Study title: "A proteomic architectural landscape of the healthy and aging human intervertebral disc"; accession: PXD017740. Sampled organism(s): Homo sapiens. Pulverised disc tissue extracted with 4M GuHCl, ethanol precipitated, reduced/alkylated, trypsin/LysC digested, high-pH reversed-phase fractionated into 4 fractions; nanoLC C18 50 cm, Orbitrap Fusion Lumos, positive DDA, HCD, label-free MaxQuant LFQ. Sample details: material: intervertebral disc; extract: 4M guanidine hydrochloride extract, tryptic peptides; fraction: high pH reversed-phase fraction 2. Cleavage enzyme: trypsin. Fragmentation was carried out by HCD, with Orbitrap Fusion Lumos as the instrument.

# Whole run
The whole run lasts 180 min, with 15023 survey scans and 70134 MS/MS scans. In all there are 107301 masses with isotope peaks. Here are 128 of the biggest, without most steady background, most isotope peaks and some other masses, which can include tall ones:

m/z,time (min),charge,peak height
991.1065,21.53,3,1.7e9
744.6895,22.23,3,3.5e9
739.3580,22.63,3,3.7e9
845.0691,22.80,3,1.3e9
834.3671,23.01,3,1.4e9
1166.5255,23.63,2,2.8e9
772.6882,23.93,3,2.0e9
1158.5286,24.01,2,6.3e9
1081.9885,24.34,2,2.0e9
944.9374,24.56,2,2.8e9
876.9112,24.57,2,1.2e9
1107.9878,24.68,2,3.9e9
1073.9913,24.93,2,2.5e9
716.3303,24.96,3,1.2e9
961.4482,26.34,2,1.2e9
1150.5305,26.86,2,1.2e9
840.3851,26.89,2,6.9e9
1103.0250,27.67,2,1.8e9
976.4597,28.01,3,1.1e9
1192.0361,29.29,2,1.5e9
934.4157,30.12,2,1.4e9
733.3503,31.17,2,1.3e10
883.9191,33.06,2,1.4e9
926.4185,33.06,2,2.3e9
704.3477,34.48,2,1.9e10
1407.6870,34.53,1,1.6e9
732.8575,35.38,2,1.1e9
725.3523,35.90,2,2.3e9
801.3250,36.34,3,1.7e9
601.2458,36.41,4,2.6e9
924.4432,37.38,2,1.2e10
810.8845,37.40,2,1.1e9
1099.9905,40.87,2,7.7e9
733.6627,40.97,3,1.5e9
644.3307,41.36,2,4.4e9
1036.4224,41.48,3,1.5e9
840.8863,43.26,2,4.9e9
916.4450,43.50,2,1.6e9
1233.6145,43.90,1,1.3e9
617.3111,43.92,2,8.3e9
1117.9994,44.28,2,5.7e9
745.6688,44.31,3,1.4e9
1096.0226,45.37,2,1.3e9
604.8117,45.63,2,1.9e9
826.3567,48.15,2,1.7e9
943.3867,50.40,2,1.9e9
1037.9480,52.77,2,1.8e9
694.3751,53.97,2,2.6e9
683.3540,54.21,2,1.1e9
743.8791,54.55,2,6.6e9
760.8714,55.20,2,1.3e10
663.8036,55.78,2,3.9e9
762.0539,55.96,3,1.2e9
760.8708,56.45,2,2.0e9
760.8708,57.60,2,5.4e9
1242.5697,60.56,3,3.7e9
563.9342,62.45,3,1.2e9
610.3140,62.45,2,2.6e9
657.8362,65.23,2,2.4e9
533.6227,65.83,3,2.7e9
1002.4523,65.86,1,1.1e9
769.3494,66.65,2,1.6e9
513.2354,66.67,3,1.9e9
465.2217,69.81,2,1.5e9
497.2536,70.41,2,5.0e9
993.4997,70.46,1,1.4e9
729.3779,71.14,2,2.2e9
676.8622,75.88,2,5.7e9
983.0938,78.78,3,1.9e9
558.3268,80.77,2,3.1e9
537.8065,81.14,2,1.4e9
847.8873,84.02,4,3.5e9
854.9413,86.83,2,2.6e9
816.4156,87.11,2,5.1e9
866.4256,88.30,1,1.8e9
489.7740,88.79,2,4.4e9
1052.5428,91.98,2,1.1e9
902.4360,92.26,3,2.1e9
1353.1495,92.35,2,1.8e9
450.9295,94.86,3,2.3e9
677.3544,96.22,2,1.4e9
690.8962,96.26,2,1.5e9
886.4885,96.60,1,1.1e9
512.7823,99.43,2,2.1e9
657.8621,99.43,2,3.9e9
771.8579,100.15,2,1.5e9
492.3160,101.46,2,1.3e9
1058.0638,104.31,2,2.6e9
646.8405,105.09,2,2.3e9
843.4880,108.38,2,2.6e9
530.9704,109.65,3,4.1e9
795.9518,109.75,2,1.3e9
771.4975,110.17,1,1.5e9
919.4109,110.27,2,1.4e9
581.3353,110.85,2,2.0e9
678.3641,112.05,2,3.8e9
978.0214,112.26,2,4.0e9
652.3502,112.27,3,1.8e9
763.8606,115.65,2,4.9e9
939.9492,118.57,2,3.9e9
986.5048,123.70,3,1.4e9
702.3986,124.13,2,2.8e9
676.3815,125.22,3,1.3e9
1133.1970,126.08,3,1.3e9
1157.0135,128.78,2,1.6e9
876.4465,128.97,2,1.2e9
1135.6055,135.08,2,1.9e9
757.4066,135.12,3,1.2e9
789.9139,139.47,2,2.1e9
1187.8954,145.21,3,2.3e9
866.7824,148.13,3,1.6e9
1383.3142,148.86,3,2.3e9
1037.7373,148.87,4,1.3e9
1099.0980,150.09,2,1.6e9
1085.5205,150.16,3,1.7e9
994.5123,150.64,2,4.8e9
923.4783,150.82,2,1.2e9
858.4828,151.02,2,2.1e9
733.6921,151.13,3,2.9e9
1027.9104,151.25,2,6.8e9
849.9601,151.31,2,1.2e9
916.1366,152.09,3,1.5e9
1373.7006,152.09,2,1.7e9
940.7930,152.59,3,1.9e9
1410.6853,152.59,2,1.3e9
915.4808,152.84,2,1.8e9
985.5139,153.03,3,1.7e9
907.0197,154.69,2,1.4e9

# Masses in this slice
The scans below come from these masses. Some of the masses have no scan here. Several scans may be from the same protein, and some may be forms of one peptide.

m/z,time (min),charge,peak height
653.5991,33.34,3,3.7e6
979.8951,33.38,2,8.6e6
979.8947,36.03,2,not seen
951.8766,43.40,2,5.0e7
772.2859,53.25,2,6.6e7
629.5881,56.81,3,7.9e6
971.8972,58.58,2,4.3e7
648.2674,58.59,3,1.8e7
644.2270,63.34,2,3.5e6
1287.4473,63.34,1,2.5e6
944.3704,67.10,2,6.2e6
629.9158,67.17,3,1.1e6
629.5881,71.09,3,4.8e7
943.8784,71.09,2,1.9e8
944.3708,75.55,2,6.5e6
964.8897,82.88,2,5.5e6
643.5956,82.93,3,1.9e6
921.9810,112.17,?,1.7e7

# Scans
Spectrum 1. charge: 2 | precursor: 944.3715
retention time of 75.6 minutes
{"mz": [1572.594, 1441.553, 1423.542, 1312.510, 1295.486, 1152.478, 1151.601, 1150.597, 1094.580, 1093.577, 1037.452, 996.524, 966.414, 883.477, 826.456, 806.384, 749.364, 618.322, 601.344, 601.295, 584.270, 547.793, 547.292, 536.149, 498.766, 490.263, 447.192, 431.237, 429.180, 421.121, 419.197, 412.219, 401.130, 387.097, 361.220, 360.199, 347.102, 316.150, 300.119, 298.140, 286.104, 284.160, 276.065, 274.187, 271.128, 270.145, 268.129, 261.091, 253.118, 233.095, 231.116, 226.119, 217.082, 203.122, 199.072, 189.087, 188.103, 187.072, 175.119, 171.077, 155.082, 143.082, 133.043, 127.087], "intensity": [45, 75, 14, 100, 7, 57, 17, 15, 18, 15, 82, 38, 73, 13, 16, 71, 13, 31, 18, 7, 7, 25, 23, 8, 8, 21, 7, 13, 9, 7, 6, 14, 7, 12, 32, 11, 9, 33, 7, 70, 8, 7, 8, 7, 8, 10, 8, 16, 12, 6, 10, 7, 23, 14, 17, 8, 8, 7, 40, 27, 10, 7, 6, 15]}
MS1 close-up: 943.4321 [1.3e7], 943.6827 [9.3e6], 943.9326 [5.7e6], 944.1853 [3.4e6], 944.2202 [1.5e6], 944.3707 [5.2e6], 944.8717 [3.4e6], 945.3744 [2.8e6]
Hits:
1. N[Deamidated]TVMEC[Carbamidomethyl]DAC[Carbamidomethyl]GMQQ[Deamidated]SVR, 98%
From: Cartilage oligomeric matrix protein (COMP, P49747)
Ions assigned:
imm. C(cam)	133.043
y1	175.119
internal DA	187.072
a2	189.087
b2-H2O	199.072
internal VM-CO	203.122
b2	217.082
internal VM	231.116
internal ME-CO	233.095
internal ME	261.091
y2	274.187
internal C[Carbamidomethyl]D	276.065
b3-H2O	298.140
b3	316.150
internal C[Carbamidomethyl]DA	347.102
y3	361.220
a4	419.197
internal MEC[Carbamidomethyl]	421.121
b4-H2O	429.180
b4	447.192
y4	490.263
internal MEC[Carbamidomethyl]D	536.149
y5-NH3	601.295
y5	618.322
y6	749.364
y7	806.384
y8	966.414
y9	1037.452
y10	1152.478
y11-NH3	1295.486
y11	1312.510
y12-H2O	1423.542
y12	1441.553
y13	1572.594

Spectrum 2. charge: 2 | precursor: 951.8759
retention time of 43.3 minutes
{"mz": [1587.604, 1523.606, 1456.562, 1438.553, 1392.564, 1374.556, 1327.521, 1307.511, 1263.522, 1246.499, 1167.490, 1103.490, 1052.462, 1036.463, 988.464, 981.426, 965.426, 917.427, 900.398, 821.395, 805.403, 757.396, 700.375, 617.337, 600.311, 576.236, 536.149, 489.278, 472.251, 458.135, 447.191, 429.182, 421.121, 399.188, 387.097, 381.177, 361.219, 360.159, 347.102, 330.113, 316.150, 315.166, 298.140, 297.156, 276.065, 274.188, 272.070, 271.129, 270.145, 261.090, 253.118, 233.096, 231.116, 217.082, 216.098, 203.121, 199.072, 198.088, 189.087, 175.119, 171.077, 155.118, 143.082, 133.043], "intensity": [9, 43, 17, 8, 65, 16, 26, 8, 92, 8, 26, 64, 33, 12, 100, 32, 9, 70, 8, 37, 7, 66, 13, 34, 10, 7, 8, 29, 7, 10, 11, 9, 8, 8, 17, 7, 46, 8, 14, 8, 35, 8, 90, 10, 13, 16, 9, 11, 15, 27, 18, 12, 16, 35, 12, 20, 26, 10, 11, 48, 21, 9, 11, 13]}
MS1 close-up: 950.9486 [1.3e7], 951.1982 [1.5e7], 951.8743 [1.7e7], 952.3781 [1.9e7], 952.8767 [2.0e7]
Compared with scan 1, this peptide measures about 15.01 Da heavier. Shared peaks include scan 1's b2, b3, b4, y1, y2 and y3. Shifted by that mass: that scan's y7 to 821.395, y8 to 981.426, y9 to 1052.462, y10 to 1167.490, y11 to 1327.521.
Hits:
1. N[Deamidated]TVMEC[Carbamidomethyl]DAC[Carbamidomethyl]GM[Oxidation]QQSVR, 98%
From: Cartilage oligomeric matrix protein (COMP, P49747)
Ions assigned:
imm. C(cam)	133.043
y1	175.119
a2	189.087
internal QS-H2O	198.088
b2-H2O	199.072
internal VM-CO	203.121
internal QS	216.098
b2	217.082
internal VM	231.116
internal ME-CO	233.096
internal ME	261.090
y2	274.188
internal C[Carbamidomethyl]D	276.065
internal QSV-H2O	297.156
b3-H2O	298.140
internal QSV	315.166
b3	316.150
internal C[Carbamidomethyl]DA	347.102
internal VME	360.159
y3	361.219
internal MEC[Carbamidomethyl]	421.121
b4-H2O	429.182
b4	447.191
y4-NH3	472.251
y4	489.278
internal MEC[Carbamidomethyl]D	536.149
b5	576.236
y5-NH3	600.311
y5	617.337
y6-CH4SO	700.375
y7-CH4SO	757.396
y7	821.395
y8-CH4SO	917.427
y8	981.426
y9-CH4SO	988.464
y9	1052.462
y10-CH4SO	1103.490
y10	1167.490
y11-CH4SO	1263.522
y11	1327.521
y12-CH4SO	1392.564
y12-H2O	1438.553
y12	1456.562
y13-CH4SO	1523.606
y13	1587.604

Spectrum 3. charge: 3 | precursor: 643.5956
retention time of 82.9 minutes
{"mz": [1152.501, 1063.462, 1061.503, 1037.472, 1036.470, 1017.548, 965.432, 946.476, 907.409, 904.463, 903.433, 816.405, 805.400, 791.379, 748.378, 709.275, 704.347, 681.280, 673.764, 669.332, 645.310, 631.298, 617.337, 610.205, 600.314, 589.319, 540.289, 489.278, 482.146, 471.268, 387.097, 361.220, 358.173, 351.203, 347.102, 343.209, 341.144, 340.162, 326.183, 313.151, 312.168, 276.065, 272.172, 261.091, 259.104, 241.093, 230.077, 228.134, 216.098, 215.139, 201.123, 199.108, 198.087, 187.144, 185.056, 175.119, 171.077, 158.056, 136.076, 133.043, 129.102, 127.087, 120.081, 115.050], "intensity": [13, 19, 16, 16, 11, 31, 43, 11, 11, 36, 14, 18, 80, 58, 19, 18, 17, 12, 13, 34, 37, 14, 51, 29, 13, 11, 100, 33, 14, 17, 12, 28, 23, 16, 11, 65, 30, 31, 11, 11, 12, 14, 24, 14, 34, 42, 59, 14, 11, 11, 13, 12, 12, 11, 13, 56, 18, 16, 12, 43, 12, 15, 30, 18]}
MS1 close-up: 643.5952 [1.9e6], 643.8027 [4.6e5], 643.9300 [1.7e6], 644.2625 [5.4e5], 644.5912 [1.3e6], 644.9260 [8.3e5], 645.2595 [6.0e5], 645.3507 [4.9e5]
Compared with scan 2, the neutral mass is about 26.03 Da heavier. The peaks in common include scan 2's y1, y3, y4 and y5.
Hits:
1. [Carbamyl]-NTVMEC[Carbamidomethyl]DAC[Carbamidomethyl]GMQQSVR, 90%
From: Cartilage oligomeric matrix protein (COMP, P49747)
Ions assigned:
imm. C(cam)	133.043
b1	158.056
y1	175.119
b2-H2O	241.093
b2	259.104
b3-H2O	340.162
b3-NH3	341.144
y3-H2O	343.209
internal C[Carbamidomethyl]DA	347.102
b3	358.173
y3	361.220
y4-H2O	471.268
y4	489.278
y5-NH3	600.314
y5	617.337
y6	748.378
y7	805.400
y8	965.432
y9	1036.470

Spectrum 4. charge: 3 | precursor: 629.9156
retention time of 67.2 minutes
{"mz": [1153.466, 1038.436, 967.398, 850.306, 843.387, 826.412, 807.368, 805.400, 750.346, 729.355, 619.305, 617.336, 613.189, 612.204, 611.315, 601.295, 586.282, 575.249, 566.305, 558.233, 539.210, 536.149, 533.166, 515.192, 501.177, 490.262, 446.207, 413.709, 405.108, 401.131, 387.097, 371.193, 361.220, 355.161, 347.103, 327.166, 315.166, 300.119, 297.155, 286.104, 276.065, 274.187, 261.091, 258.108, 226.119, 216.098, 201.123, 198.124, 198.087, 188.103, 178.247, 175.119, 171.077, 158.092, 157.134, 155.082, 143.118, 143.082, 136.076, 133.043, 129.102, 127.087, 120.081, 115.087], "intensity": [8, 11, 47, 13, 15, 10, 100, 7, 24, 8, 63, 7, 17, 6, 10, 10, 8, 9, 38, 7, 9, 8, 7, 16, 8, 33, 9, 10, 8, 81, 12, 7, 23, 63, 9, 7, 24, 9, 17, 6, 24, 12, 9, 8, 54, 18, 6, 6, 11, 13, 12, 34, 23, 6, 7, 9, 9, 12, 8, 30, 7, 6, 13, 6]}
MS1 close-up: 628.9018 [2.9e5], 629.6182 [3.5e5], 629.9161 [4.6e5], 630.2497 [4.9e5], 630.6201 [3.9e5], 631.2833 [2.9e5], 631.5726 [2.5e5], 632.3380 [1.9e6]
The same neutral mass as scan 1, at another charge, but 8 min earlier. A modification may sit on another residue here, which would move the fragments between the two sites. Shared peaks include scan 1's y1, y2, y3 and y4.
Hits:
1. NTVMEC[Carbamidomethyl]DAC[Carbamidomethyl]GMQ[Deamidated]Q[Deamidated]SVR, 99%
From: Cartilage oligomeric matrix protein (COMP, P49747)
Ions assigned:
imm. C(cam)	133.043
y1-NH3	158.092
y1	175.119
a2	188.103
b2-H2O	198.087
internal TV	201.123
b2	216.098
internal ME	261.091
y2	274.187
internal C[Carbamidomethyl]D	276.065
b3-H2O	297.155
b3	315.166
internal C[Carbamidomethyl]DA	347.103
y3	361.220
internal EC[Carbamidomethyl]D-H2O	387.097
internal EC[Carbamidomethyl]D	405.108
b4	446.207
y4	490.262
internal MEC[Carbamidomethyl]D	536.149
b5	575.249
y5-H2O	601.295
y5	619.305
y6	750.346
y7	807.368
b7	850.306
y8	967.398
y9	1038.436
y10	1153.466

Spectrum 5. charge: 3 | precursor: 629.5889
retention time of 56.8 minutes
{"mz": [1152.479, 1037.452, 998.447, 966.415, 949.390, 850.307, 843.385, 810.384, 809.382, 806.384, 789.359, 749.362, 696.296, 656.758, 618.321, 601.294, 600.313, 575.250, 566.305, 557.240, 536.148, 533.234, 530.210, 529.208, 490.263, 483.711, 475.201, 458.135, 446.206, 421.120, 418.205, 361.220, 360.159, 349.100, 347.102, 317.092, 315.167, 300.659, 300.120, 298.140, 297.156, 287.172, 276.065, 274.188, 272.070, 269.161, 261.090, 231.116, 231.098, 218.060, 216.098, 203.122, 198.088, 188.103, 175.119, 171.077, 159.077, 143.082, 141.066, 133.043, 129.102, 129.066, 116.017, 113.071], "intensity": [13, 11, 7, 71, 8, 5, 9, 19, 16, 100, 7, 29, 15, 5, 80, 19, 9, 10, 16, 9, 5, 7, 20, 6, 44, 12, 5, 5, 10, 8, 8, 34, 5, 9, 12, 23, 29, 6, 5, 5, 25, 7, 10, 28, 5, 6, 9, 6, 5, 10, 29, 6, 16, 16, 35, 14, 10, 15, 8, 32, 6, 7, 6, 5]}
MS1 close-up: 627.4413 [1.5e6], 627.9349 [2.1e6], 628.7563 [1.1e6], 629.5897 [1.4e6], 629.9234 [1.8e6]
Compared with scan 4, this peptide measures about 0.98 Da lighter. Shared peaks include that scan's b3, b4, b5, b7, y1, y2, y3 and y4. Shifted by that mass: scan 4's y5 to 618.321, y6 to 749.362, y7 to 806.384, y8 to 966.415, y9 to 1037.452.
Hits:
1. NTVMEC[Carbamidomethyl]DAC[Carbamidomethyl]GMQQ[Deamidated]SVR, 98%
From: Cartilage oligomeric matrix protein (COMP, P49747)
Ions assigned:
imm. C(cam)	133.043
y1	175.119
a2	188.103
b2-H2O	198.088
internal VM-CO	203.122
b2	216.098
internal C[Carbamidomethyl]G	218.060
internal VM	231.116
internal ME	261.090
y2	274.188
internal C[Carbamidomethyl]D	276.065
a3	287.172
b3-H2O	297.156
b3-NH3	298.140
y5-H2O²⁺	300.659
b3	315.167
internal C[Carbamidomethyl]DA	347.102
internal C[Carbamidomethyl]GM	349.100
internal VME	360.159
y3	361.220
internal MEC[Carbamidomethyl]	421.120
b4	446.206
y8-NH3²⁺	475.201
y8²⁺	483.711
y4	490.263
internal MEC[Carbamidomethyl]D	536.148
b5-H2O	557.240
b5	575.250
y5-H2O	600.313
y5-NH3	601.294
y5	618.321
y11²⁺	656.758
y6	749.362
y7-NH3	789.359
y7	806.384
b7	850.307
y8-NH3	949.390
y8	966.415
y9	1037.452
y10	1152.479

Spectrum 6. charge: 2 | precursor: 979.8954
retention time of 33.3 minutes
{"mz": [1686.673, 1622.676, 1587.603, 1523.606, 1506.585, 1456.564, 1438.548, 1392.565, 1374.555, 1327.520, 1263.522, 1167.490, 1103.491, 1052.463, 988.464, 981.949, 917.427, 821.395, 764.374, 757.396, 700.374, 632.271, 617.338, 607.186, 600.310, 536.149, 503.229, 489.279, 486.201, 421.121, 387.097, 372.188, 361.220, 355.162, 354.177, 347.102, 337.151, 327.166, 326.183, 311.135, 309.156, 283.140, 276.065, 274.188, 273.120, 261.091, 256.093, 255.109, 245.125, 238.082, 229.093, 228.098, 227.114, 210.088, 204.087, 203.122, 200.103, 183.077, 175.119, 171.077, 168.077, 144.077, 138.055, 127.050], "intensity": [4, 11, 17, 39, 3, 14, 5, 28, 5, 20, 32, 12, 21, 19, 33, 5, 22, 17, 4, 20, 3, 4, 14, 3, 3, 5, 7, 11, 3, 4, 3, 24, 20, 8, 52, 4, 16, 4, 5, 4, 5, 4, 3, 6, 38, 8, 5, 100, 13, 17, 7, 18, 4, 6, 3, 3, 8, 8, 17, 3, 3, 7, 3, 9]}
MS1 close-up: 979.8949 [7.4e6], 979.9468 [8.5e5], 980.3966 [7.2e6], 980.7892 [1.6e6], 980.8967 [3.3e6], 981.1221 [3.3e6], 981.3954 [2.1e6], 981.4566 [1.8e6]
Relative to scan 2, this peptide measures about 56.04 Da heavier. Shared peaks include scan 2's y4, y5, y7, y9, y10, y11, y12 and y13. Shifted by that mass: that scan's b2 to 273.120, b3 to 372.188, b4 to 503.229, b5 to 632.271.
Hits:
1. [Carbamidomethyl]-NTVMEC[Carbamidomethyl]DAC[Carbamidomethyl]GM[Oxidation]QQSVR, 70%
From: Cartilage oligomeric matrix protein (COMP, P49747), if the peptide is right
Ions assigned:
a1	144.077
y1	175.119
a2	245.125
b2-H2O	255.109
b2-NH3	256.093
internal ME	261.091
b2	273.120
y2	274.188
internal C[Carbamidomethyl]D	276.065
internal C[Carbamidomethyl]DA	347.102
b3-H2O	354.177
b3-NH3	355.162
y3	361.220
b3	372.188
internal MEC[Carbamidomethyl]	421.121
b4-NH3	486.201
y4	489.279
b4	503.229
internal MEC[Carbamidomethyl]D	536.149
y5-NH3	600.310
y5	617.338
b5	632.271
y6-CH4SO	700.374
y7-CH4SO	757.396
y6	764.374
y7	821.395
y8-CH4SO	917.427
y9-CH4SO	988.464
y9	1052.463
y10-CH4SO	1103.491
y10	1167.490
y11-CH4SO	1263.522
y11	1327.520
y12-CH4SO	1392.565
y12-H2O	1438.548
y12	1456.564
y13-CH4SO	1523.606
y13	1587.603
y14-CH4SO	1622.676
y14	1686.673

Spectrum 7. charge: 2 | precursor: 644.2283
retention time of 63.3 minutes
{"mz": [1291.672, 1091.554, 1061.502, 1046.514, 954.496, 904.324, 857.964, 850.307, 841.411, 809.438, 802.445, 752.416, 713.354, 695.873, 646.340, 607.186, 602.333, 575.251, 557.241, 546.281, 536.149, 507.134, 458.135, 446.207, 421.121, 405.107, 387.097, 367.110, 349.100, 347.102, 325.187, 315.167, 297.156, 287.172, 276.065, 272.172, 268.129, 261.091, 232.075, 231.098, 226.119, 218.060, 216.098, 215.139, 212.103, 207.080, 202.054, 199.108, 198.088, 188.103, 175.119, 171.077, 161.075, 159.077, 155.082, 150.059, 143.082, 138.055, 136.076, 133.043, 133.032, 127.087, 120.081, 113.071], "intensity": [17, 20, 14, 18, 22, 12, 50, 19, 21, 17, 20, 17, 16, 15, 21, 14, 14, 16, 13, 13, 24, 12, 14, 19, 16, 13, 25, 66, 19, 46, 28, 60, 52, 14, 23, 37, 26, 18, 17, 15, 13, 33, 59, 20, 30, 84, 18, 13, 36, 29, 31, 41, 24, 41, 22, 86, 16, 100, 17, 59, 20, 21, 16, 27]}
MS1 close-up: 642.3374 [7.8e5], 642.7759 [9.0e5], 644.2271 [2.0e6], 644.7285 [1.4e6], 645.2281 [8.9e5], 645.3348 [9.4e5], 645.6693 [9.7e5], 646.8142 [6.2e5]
Compared with scan 5, the neutral mass is about 599.30 Da lighter. The peaks in common include scan 5's b2, b3, b4, b5 and b7. Shifted by that mass: scan 5's y6 to 150.059 (y1 here), y7 to 207.080 (y2 here), y8 to 367.110 (y3 here).
Hits:
1. NTVMEC[Carbamidomethyl]DAC[Carbamidomethyl]GM, 99%
From: Cartilage oligomeric matrix protein (COMP, P49747)
Ions assigned:
imm. C(cam)	133.043
y1	150.059
a2	188.103
b2-H2O	198.088
y2	207.080
b2	216.098
a3	287.172
b3-H2O	297.156
b3	315.167
internal C[Carbamidomethyl]DA	347.102
y3-H2O	349.100
y3	367.110
internal EC[Carbamidomethyl]D-H2O	387.097
internal EC[Carbamidomethyl]D	405.107
internal MEC[Carbamidomethyl]	421.121
b4	446.207
internal C[Carbamidomethyl]DAC[Carbamidomethyl]	507.134
internal MEC[Carbamidomethyl]D	536.149
b5-H2O	557.241
b5	575.251
b7	850.307
b8-NH3	904.324

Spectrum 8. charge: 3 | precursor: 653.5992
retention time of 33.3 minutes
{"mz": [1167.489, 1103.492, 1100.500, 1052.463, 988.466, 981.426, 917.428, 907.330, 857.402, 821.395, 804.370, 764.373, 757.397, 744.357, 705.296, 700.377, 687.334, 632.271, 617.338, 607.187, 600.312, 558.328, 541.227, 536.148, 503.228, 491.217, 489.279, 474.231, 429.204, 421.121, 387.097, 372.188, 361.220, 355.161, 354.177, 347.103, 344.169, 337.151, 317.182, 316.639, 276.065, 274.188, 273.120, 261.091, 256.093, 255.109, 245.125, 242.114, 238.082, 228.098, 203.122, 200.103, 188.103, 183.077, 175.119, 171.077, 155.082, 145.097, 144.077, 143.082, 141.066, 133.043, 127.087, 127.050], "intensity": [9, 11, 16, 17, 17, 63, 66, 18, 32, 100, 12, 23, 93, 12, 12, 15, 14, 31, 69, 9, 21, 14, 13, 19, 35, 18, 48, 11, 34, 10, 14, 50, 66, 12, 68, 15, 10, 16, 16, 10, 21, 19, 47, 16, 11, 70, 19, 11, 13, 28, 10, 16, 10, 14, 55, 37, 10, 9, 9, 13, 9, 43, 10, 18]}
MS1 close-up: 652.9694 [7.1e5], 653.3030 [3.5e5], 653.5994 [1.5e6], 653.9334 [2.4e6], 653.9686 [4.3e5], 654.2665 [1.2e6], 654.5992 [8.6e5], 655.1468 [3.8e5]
Relative to scan 2, this peptide measures about 56.04 Da heavier. The peaks in common include that scan's y2, y3, y4, y5, y7, y8, y9 and y10. Moved by the same mass: scan 2's b2 to 273.120, b3 to 372.188, b4 to 503.228, b5 to 632.271.
Hits:
1. [Carbamidomethyl]-NTVMEC[Carbamidomethyl]DAC[Carbamidomethyl]GM[Oxidation]QQSVR, 75%
From: Cartilage oligomeric matrix protein (COMP, P49747), if the peptide is right
Ions assigned:
imm. C(cam)	133.043
a1	144.077
y1	175.119
a2	245.125
b2-H2O	255.109
b2-NH3	256.093
internal ME	261.091
b2	273.120
y2	274.188
internal C[Carbamidomethyl]D	276.065
internal C[Carbamidomethyl]DA	347.103
b3-H2O	354.177
b3-NH3	355.161
y3	361.220
b3	372.188
internal MEC[Carbamidomethyl]	421.121
y4	489.279
y8²⁺	491.217
b4	503.228
internal MEC[Carbamidomethyl]D	536.148
y5-NH3	600.312
y5	617.338
b5	632.271
y6-CH4SO	700.377
y7-CH4SO	757.397
y6	764.373
y7-NH3	804.370
y7	821.395
b7	907.330
y8-CH4SO	917.428
y8	981.426
y9-CH4SO	988.466
y9	1052.463
y10-CH4SO	1103.492
y10	1167.489

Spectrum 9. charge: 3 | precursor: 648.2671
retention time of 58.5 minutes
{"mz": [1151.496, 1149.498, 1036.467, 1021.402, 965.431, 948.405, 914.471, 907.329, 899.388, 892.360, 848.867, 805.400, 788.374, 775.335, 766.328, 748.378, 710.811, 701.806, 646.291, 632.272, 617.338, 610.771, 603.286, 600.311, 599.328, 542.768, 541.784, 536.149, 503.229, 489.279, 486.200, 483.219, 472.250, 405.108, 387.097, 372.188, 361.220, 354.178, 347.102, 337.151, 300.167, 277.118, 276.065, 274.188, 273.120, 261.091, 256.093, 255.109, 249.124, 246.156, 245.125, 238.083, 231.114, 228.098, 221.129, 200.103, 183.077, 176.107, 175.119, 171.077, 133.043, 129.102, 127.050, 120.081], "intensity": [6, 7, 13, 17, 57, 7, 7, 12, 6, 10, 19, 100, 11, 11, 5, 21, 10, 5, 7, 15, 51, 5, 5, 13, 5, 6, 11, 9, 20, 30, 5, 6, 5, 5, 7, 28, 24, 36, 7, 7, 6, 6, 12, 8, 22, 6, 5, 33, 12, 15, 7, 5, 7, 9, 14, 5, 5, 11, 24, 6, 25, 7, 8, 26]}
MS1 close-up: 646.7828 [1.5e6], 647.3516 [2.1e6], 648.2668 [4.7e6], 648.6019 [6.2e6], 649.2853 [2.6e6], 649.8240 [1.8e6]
Relative to scan 3, the neutral mass is about 14.01 Da heavier. Shared peaks include scan 3's y1, y3, y4, y5, y6, y7, y8 and y9. Moved by the same mass: that scan's b2 to 273.120, b3 to 372.188.
Hits:
1. [Carbamidomethyl]-NTVMEC[Carbamidomethyl]DAC[Carbamidomethyl]GMQQSVR, 75%
From: Cartilage oligomeric matrix protein (COMP, P49747), if the peptide is right
Ions assigned:
imm. C(cam)	133.043
y1	175.119
a2	245.125
b2-H2O	255.109
b2-NH3	256.093
internal ME	261.091
b2	273.120
y2	274.188
internal C[Carbamidomethyl]D	276.065
y5-H2O²⁺	300.167
internal C[Carbamidomethyl]DA	347.102
b3-H2O	354.178
y3	361.220
b3	372.188
internal EC[Carbamidomethyl]D-H2O	387.097
internal EC[Carbamidomethyl]D	405.108
y4-NH3	472.250
y8²⁺	483.219
b4-NH3	486.200
y4	489.279
b4	503.229
internal MEC[Carbamidomethyl]D	536.149
y5-H2O	599.328
y5-NH3	600.311
y5	617.338
b5	632.272
y6	748.378
y7-NH3	788.374
y7	805.400
b7	907.329
y8-NH3	948.405
y8	965.431
y9	1036.467
y10	1151.496

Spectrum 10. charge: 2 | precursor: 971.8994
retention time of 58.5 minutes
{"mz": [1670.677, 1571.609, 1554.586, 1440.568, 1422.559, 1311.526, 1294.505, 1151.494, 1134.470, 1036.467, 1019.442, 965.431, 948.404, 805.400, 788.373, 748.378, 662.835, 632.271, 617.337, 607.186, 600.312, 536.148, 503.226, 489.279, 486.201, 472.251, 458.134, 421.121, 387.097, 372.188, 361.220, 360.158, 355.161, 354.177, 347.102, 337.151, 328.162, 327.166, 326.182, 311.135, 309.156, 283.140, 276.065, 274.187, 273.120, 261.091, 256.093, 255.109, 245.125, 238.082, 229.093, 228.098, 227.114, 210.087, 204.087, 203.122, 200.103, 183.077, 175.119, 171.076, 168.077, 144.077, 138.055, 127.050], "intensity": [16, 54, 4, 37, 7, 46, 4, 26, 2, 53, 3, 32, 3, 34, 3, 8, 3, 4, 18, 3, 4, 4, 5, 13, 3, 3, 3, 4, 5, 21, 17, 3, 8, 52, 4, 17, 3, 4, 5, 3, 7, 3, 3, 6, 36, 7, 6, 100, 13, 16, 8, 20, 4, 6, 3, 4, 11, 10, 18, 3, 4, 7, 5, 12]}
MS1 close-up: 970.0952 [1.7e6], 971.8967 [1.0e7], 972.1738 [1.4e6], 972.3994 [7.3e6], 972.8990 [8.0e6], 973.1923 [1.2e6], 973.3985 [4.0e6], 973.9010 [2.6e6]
Relative to scan 3, the neutral mass is about 14.02 Da heavier. The peaks in common include scan 3's y1, y3, y4, y5, y6, y7, y8 and y9. Shifted by that mass: that scan's b2 to 273.120, b3 to 372.188.
Hits:
1. [Carbamidomethyl]-NTVMEC[Carbamidomethyl]DAC[Carbamidomethyl]GMQQSVR, 70%
From: Cartilage oligomeric matrix protein (COMP, P49747), if the peptide is right
Ions assigned:
a1	144.077
y1	175.119
a2	245.125
b2-H2O	255.109
b2-NH3	256.093
internal ME	261.091
b2	273.120
y2	274.187
internal C[Carbamidomethyl]D	276.065
internal C[Carbamidomethyl]DA	347.102
b3-H2O	354.177
b3-NH3	355.161
internal VME	360.158
y3	361.220
b3	372.188
internal MEC[Carbamidomethyl]	421.121
y4-NH3	472.251
b4-NH3	486.201
y4	489.279
b4	503.226
internal MEC[Carbamidomethyl]D	536.148
y5-NH3	600.312
y5	617.337
b5	632.271
y6	748.378
y7-NH3	788.373
y7	805.400
y8-NH3	948.404
y8	965.431
y9-NH3	1019.442
y9	1036.467
y10-NH3	1134.470
y10	1151.494
y11-NH3	1294.505
y11	1311.526
y12-H2O	1422.559
y12	1440.568
y13-NH3	1554.586
y13	1571.609
y14	1670.677

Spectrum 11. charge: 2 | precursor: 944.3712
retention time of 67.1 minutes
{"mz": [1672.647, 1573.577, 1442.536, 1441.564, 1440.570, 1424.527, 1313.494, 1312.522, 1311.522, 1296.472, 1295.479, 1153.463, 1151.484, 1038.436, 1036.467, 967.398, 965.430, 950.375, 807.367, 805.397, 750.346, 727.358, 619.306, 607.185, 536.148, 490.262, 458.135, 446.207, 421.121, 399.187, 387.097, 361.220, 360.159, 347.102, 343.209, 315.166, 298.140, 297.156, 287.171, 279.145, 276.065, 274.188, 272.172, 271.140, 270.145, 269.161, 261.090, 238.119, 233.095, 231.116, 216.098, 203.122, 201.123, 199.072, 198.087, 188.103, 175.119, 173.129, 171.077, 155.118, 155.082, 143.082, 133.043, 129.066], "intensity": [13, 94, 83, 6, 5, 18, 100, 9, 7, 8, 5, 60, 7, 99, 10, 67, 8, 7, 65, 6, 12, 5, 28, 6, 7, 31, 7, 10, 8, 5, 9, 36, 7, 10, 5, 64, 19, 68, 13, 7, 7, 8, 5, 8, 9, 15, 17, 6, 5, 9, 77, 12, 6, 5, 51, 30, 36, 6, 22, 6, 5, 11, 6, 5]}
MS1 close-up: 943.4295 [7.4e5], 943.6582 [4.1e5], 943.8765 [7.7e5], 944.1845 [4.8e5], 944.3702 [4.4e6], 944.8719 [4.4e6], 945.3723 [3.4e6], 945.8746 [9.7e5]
Same precursor as scan 1, but 9 min earlier. A modification may sit on another residue here, which would move the fragments between the two sites. Recurring here: that scan's y1, y2, y3 and y4.
Hits:
1. NTVMEC[Carbamidomethyl]DAC[Carbamidomethyl]GMQ[Deamidated]Q[Deamidated]SVR, 99%
From: Cartilage oligomeric matrix protein (COMP, P49747)
Ions assigned:
imm. C(cam)	133.043
internal TV-CO	173.129
y1	175.119
a2	188.103
b2-H2O	198.087
b2-NH3	199.072
internal TV	201.123
internal VM-CO	203.122
b2	216.098
internal VM	231.116
internal ME-CO	233.095
internal ME	261.090
y2	274.188
internal C[Carbamidomethyl]D	276.065
a3	287.171
b3-H2O	297.156
b3-NH3	298.140
b3	315.166
y3-H2O	343.209
internal C[Carbamidomethyl]DA	347.102
internal VME	360.159
y3	361.220
internal MEC[Carbamidomethyl]	421.121
b4	446.207
y4	490.262
internal MEC[Carbamidomethyl]D	536.148
y5	619.306
y6	750.346
y7	807.367
y8-NH3	950.375
y8	967.398
y9	1038.436
y10	1153.463
y11-H2O	1295.479
y11-NH3	1296.472
y11	1313.494
y12-H2O	1424.527
y12	1442.536
y13	1573.577
y14	1672.647

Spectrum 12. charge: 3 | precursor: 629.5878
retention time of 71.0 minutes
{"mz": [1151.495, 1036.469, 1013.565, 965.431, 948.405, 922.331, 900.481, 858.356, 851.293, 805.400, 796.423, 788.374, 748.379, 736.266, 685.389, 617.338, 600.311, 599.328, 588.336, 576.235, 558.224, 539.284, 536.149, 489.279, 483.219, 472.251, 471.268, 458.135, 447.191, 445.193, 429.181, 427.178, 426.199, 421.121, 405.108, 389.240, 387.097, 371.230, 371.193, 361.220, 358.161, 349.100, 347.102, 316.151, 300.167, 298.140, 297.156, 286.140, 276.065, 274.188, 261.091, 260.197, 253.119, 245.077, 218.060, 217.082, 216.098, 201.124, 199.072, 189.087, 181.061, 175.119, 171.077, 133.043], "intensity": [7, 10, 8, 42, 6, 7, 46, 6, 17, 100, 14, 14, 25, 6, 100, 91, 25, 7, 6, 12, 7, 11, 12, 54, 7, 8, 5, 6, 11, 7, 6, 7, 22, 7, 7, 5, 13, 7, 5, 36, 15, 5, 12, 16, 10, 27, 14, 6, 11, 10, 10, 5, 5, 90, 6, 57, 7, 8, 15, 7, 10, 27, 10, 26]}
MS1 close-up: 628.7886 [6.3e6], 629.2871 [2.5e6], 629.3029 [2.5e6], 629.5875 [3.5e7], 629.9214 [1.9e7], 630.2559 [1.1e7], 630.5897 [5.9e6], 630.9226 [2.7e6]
Same precursor as scan 5, but 14 min later. A modification may sit on another residue here, which would move the fragments between the two sites. Shared peaks include scan 5's y1, y2 and y3.
Hits:
1. N[Deamidated]TVMEC[Carbamidomethyl]DAC[Carbamidomethyl]GMQQSVR, 98%
From: Cartilage oligomeric matrix protein (COMP, P49747)
Ions assigned:
imm. C(cam)	133.043
y1	175.119
a2	189.087
b2-H2O	199.072
internal TV	201.124
internal QS	216.098
b2	217.082
internal C[Carbamidomethyl]G	218.060
internal ME	261.091
y2	274.188
internal C[Carbamidomethyl]D	276.065
b3-H2O	298.140
y5-H2O²⁺	300.167
b3	316.151
internal C[Carbamidomethyl]DA	347.102
internal C[Carbamidomethyl]GM	349.100
y3	361.220
internal EC[Carbamidomethyl]D-H2O	387.097
internal EC[Carbamidomethyl]D	405.108
internal MEC[Carbamidomethyl]	421.121
b4-H2O	429.181
b4	447.191
y4-H2O	471.268
y4-NH3	472.251
y8²⁺	483.219
y4	489.279
internal MEC[Carbamidomethyl]D	536.149
b5-H2O	558.224
b5	576.235
y5-H2O	599.328
y5-NH3	600.311
y5	617.338
b6	736.266
y6	748.379
y7-NH3	788.374
y7	805.400
b7	851.293
b8	922.331
y8-NH3	948.405
y8	965.431
y9	1036.469
y10	1151.495

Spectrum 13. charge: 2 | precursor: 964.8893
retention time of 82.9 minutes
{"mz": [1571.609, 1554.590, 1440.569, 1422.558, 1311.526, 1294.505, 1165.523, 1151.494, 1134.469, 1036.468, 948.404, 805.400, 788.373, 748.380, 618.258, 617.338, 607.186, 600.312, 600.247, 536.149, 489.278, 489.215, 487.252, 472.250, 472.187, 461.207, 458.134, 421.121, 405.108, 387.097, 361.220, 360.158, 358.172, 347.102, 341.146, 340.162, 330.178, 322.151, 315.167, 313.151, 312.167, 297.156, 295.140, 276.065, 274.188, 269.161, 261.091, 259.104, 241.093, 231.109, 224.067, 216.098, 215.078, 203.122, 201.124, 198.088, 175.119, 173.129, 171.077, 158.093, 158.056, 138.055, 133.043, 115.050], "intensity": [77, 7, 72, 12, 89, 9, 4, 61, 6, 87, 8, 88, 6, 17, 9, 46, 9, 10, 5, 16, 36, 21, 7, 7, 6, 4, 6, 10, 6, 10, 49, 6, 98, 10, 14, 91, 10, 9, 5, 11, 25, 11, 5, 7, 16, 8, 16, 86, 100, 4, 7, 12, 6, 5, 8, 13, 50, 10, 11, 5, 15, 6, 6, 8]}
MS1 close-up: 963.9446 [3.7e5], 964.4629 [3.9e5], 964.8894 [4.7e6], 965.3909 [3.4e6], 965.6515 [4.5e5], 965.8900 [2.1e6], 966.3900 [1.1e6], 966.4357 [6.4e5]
The same neutral mass as scan 3, in a different charge state and at about the same time. Shared peaks include scan 3's b3, y1, y3, y4, y5, y6, y7 and y9.
Hits:
1. [Carbamyl]-NTVMEC[Carbamidomethyl]DAC[Carbamidomethyl]GMQQSVR, 90%
From: Cartilage oligomeric matrix protein (COMP, P49747)
Ions assigned:
imm. C(cam)	133.043
b1	158.056
y1-NH3	158.093
internal TV-CO	173.129
y1	175.119
internal QS-H2O	198.088
internal TV	201.124
internal QS	216.098
a2	231.109
b2-H2O	241.093
b2	259.104
internal ME	261.091
y2	274.188
internal C[Carbamidomethyl]D	276.065
internal QSV-H2O	297.156
internal QSV	315.167
a3	330.178
b3-H2O	340.162
b3-NH3	341.146
internal C[Carbamidomethyl]DA	347.102
b3	358.172
internal VME	360.158
y3	361.220
internal EC[Carbamidomethyl]D-H2O	387.097
internal EC[Carbamidomethyl]D	405.108
internal MEC[Carbamidomethyl]	421.121
internal TVME	461.207
b4-NH3	472.187
y4-NH3	472.250
b4	489.215
y4	489.278
internal MEC[Carbamidomethyl]D	536.149
b5-H2O	600.247
y5-NH3	600.312
y5	617.338
b5	618.258
y6	748.380
y7-NH3	788.373
y7	805.400
y8-NH3	948.404
y9	1036.468
y10-NH3	1134.469
y10	1151.494
y11-NH3	1294.505
y11	1311.526
y12-H2O	1422.558
y12	1440.569
y13-NH3	1554.590
y13	1571.609

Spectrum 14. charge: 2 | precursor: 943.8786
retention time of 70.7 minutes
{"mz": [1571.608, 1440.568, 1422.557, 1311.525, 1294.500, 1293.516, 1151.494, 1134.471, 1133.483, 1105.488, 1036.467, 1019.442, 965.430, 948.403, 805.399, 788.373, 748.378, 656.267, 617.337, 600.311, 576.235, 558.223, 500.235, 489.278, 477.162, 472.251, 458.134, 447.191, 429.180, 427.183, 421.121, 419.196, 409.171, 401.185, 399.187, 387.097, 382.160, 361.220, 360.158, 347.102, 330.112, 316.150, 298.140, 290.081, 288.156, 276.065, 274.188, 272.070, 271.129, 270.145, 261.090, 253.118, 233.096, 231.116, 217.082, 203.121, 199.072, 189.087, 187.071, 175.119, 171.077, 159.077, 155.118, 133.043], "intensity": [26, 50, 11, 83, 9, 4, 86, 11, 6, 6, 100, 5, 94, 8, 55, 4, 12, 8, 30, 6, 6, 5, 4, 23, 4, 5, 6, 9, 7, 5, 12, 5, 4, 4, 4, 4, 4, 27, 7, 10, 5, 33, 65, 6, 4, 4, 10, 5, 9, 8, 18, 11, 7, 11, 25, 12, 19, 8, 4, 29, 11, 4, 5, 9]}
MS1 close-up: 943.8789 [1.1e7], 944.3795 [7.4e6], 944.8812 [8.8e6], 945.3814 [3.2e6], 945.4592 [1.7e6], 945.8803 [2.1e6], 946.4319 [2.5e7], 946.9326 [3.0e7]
Same neutral mass as scan 12, in a different charge state and at about the same time. The peaks in common include scan 12's y3, y4, y5, y6, y7, y8, y9 and y10.
Hits:
1. N[Deamidated]TVMEC[Carbamidomethyl]DAC[Carbamidomethyl]GMQQSVR, 99%
From: Cartilage oligomeric matrix protein (COMP, P49747)
Ions assigned:
imm. C(cam)	133.043
internal DA-CO	159.077
y1	175.119
internal DA	187.071
a2	189.087
b2-H2O	199.072
internal VM-CO	203.121
b2	217.082
internal VM	231.116
internal ME-CO	233.096
internal ME	261.090
internal EC[Carbamidomethyl]-H2O	272.070
y2	274.188
internal C[Carbamidomethyl]D	276.065
a3	288.156
internal EC[Carbamidomethyl]	290.081
b3-H2O	298.140
b3	316.150
internal C[Carbamidomethyl]DA	347.102
internal VME	360.158
y3	361.220
a4	419.196
internal MEC[Carbamidomethyl]	421.121
b4-H2O	429.180
b4	447.191
y4-NH3	472.251
internal C[Carbamidomethyl]GMQ	477.162
y4	489.278
b5-H2O	558.223
b5	576.235
y5-NH3	600.311
y5	617.337
y11²⁺	656.267
y6	748.378
y7-NH3	788.373
y7	805.399
y8-NH3	948.403
y8	965.430
y9-NH3	1019.442
y9	1036.467
y10-H2O	1133.483
y10-NH3	1134.471
y10	1151.494
y11-H2O	1293.516
y11-NH3	1294.500
y11	1311.525
y12-H2O	1422.557
y12	1440.568
y13	1571.608

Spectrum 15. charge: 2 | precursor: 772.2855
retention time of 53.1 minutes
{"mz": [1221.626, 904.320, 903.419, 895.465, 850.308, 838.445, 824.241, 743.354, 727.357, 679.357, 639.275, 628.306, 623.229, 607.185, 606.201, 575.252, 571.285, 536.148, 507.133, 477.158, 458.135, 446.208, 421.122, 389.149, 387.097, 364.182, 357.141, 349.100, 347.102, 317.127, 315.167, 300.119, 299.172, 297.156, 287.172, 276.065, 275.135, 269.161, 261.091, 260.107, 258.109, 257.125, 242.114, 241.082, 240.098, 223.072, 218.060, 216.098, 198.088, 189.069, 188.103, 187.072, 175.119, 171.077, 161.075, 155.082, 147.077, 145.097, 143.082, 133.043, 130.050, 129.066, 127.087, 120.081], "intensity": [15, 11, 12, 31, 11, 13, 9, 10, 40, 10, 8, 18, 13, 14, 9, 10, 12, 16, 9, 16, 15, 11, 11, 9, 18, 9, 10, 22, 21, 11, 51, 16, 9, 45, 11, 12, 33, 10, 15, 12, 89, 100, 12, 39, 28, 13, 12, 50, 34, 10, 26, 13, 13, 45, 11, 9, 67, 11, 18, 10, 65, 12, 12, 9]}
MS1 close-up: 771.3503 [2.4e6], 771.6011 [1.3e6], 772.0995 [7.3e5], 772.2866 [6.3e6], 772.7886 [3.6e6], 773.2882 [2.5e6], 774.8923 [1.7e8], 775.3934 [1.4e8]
Relative to scan 7, this peptide measures about 256.11 Da heavier. The peaks in common include scan 7's b2, b3, b4, b5 and b7. Shifted by that mass: scan 7's y3 to 623.229 (y5 here).
Hits:
1. NTVMEC[Carbamidomethyl]DAC[Carbamidomethyl]GMQQ, 99%
From: Cartilage oligomeric matrix protein (COMP, P49747)
Ions assigned:
y1-H2O	129.066
y1-NH3	130.050
imm. C(cam)	133.043
y1	147.077
internal GM-CO	161.075
internal DA	187.072
a2	188.103
internal GM	189.069
b2-H2O	198.088
b2	216.098
internal C[Carbamidomethyl]G	218.060
y2-H2O	257.125
y2-NH3	258.109
internal MQ	260.107
internal ME	261.091
y2	275.135
internal C[Carbamidomethyl]D	276.065
a3	287.172
b3-H2O	297.156
b3	315.167
internal GMQ	317.127
internal C[Carbamidomethyl]DA	347.102
internal C[Carbamidomethyl]GM	349.100
y3-NH3	389.149
internal MEC[Carbamidomethyl]	421.122
b4	446.208
internal C[Carbamidomethyl]GMQ	477.158
internal C[Carbamidomethyl]DAC[Carbamidomethyl]	507.133
internal MEC[Carbamidomethyl]D	536.148
b5	575.252
y5-NH3	606.201
y5	623.229
b7	850.308
b8-NH3	904.320

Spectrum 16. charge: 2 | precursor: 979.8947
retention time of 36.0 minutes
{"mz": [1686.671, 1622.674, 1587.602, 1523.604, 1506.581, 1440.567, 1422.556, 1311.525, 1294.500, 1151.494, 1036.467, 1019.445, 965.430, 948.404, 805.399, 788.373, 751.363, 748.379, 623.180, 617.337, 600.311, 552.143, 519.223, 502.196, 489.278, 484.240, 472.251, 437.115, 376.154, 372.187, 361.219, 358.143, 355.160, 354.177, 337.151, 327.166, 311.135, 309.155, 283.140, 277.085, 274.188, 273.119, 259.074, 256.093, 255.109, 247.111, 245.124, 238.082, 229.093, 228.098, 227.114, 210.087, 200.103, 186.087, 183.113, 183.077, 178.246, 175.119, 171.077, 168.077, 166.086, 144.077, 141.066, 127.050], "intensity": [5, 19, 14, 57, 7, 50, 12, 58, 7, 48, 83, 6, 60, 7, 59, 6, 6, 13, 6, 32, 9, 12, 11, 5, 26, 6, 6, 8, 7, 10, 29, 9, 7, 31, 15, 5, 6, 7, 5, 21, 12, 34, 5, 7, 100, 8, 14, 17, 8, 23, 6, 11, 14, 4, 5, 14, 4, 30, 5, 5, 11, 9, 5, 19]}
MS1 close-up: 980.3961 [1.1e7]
Compared with scan 2, this peptide measures about 56.04 Da heavier. Shared peaks include that scan's y1, y2, y3, y4, y5 and y13. Shifted by that mass: that scan's b2 to 273.119, b3 to 372.187.
Hits:
1. [Carbamidomethyl]-NTVM[Oxidation]EC[Carbamidomethyl]DAC[Carbamidomethyl]GMQQSVR, 60%
From: Cartilage oligomeric matrix protein (COMP, P49747), if the peptide is right
Ions assigned:
a1	144.077
y1	175.119
a2	245.124
internal VM[Oxidation]	247.111
b2-H2O	255.109
b2-NH3	256.093
internal M[Oxidation]E-H2O	259.074
b2	273.119
y2	274.188
internal M[Oxidation]E	277.085
b3-H2O	354.177
b3-NH3	355.160
internal VM[Oxidation]E-H2O	358.143
y3	361.219
b3	372.187
internal VM[Oxidation]E	376.154
internal M[Oxidation]EC[Carbamidomethyl]	437.115
y4-NH3	472.251
y4	489.278
b4-NH3	502.196
b4	519.223
internal M[Oxidation]EC[Carbamidomethyl]D	552.143
y5-NH3	600.311
y5	617.337
y6	748.379
y7-NH3	788.373
y7	805.399
y8-NH3	948.404
y8	965.430
y9-NH3	1019.445
y9	1036.467
y10	1151.494
y11-NH3	1294.500
y11	1311.525
y12-H2O	1422.556
y12	1440.567
y13-CH4SO	1523.604
y13	1587.602
y14-CH4SO	1622.674
y14	1686.671

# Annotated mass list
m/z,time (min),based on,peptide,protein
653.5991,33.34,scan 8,[Carbamidomethyl]-NTVMEC[Carbamidomethyl]DAC[Carbamidomethyl]GM[Oxidation]QQSVR (uncertain),"COMP, if the peptide is right"
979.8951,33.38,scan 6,[Carbamidomethyl]-NTVMEC[Carbamidomethyl]DAC[Carbamidomethyl]GM[Oxidation]QQSVR (uncertain),"COMP, if the peptide is right"
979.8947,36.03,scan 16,[Carbamidomethyl]-NTVM[Oxidation]EC[Carbamidomethyl]DAC[Carbamidomethyl]GMQQSVR (uncertain),"COMP, if the peptide is right"
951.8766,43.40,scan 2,N[Deamidated]TVMEC[Carbamidomethyl]DAC[Carbamidomethyl]GM[Oxidation]QQSVR,COMP
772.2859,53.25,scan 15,NTVMEC[Carbamidomethyl]DAC[Carbamidomethyl]GMQQ,COMP
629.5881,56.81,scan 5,NTVMEC[Carbamidomethyl]DAC[Carbamidomethyl]GMQQ[Deamidated]SVR,COMP
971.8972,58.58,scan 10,[Carbamidomethyl]-NTVMEC[Carbamidomethyl]DAC[Carbamidomethyl]GMQQSVR (uncertain),"COMP, if the peptide is right"
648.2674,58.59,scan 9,[Carbamidomethyl]-NTVMEC[Carbamidomethyl]DAC[Carbamidomethyl]GMQQSVR (uncertain),"COMP, if the peptide is right"
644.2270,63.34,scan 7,NTVMEC[Carbamidomethyl]DAC[Carbamidomethyl]GM,COMP
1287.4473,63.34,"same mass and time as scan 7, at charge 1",NTVMEC[Carbamidomethyl]DAC[Carbamidomethyl]GM,COMP
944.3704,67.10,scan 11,NTVMEC[Carbamidomethyl]DAC[Carbamidomethyl]GMQ[Deamidated]Q[Deamidated]SVR,COMP
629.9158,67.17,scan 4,NTVMEC[Carbamidomethyl]DAC[Carbamidomethyl]GMQ[Deamidated]Q[Deamidated]SVR,COMP
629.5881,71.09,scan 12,N[Deamidated]TVMEC[Carbamidomethyl]DAC[Carbamidomethyl]GMQQSVR,COMP
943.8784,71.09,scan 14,N[Deamidated]TVMEC[Carbamidomethyl]DAC[Carbamidomethyl]GMQQSVR,COMP
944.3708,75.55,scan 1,N[Deamidated]TVMEC[Carbamidomethyl]DAC[Carbamidomethyl]GMQQ[Deamidated]SVR,COMP
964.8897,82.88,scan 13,[Carbamyl]-NTVMEC[Carbamidomethyl]DAC[Carbamidomethyl]GMQQSVR,COMP
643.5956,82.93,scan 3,[Carbamyl]-NTVMEC[Carbamidomethyl]DAC[Carbamidomethyl]GMQQSVR,COMP
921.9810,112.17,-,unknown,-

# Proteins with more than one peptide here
- Scans 1, 2, 3, 4, 5, 7, 11, 12, 13, 14 and 15: 3 peptides of Cartilage oligomeric matrix protein (COMP, P49747). These scans cover residues 64-79 of its 757 residues. Scans 6, 8, 9, 10 and 16 may belong here too.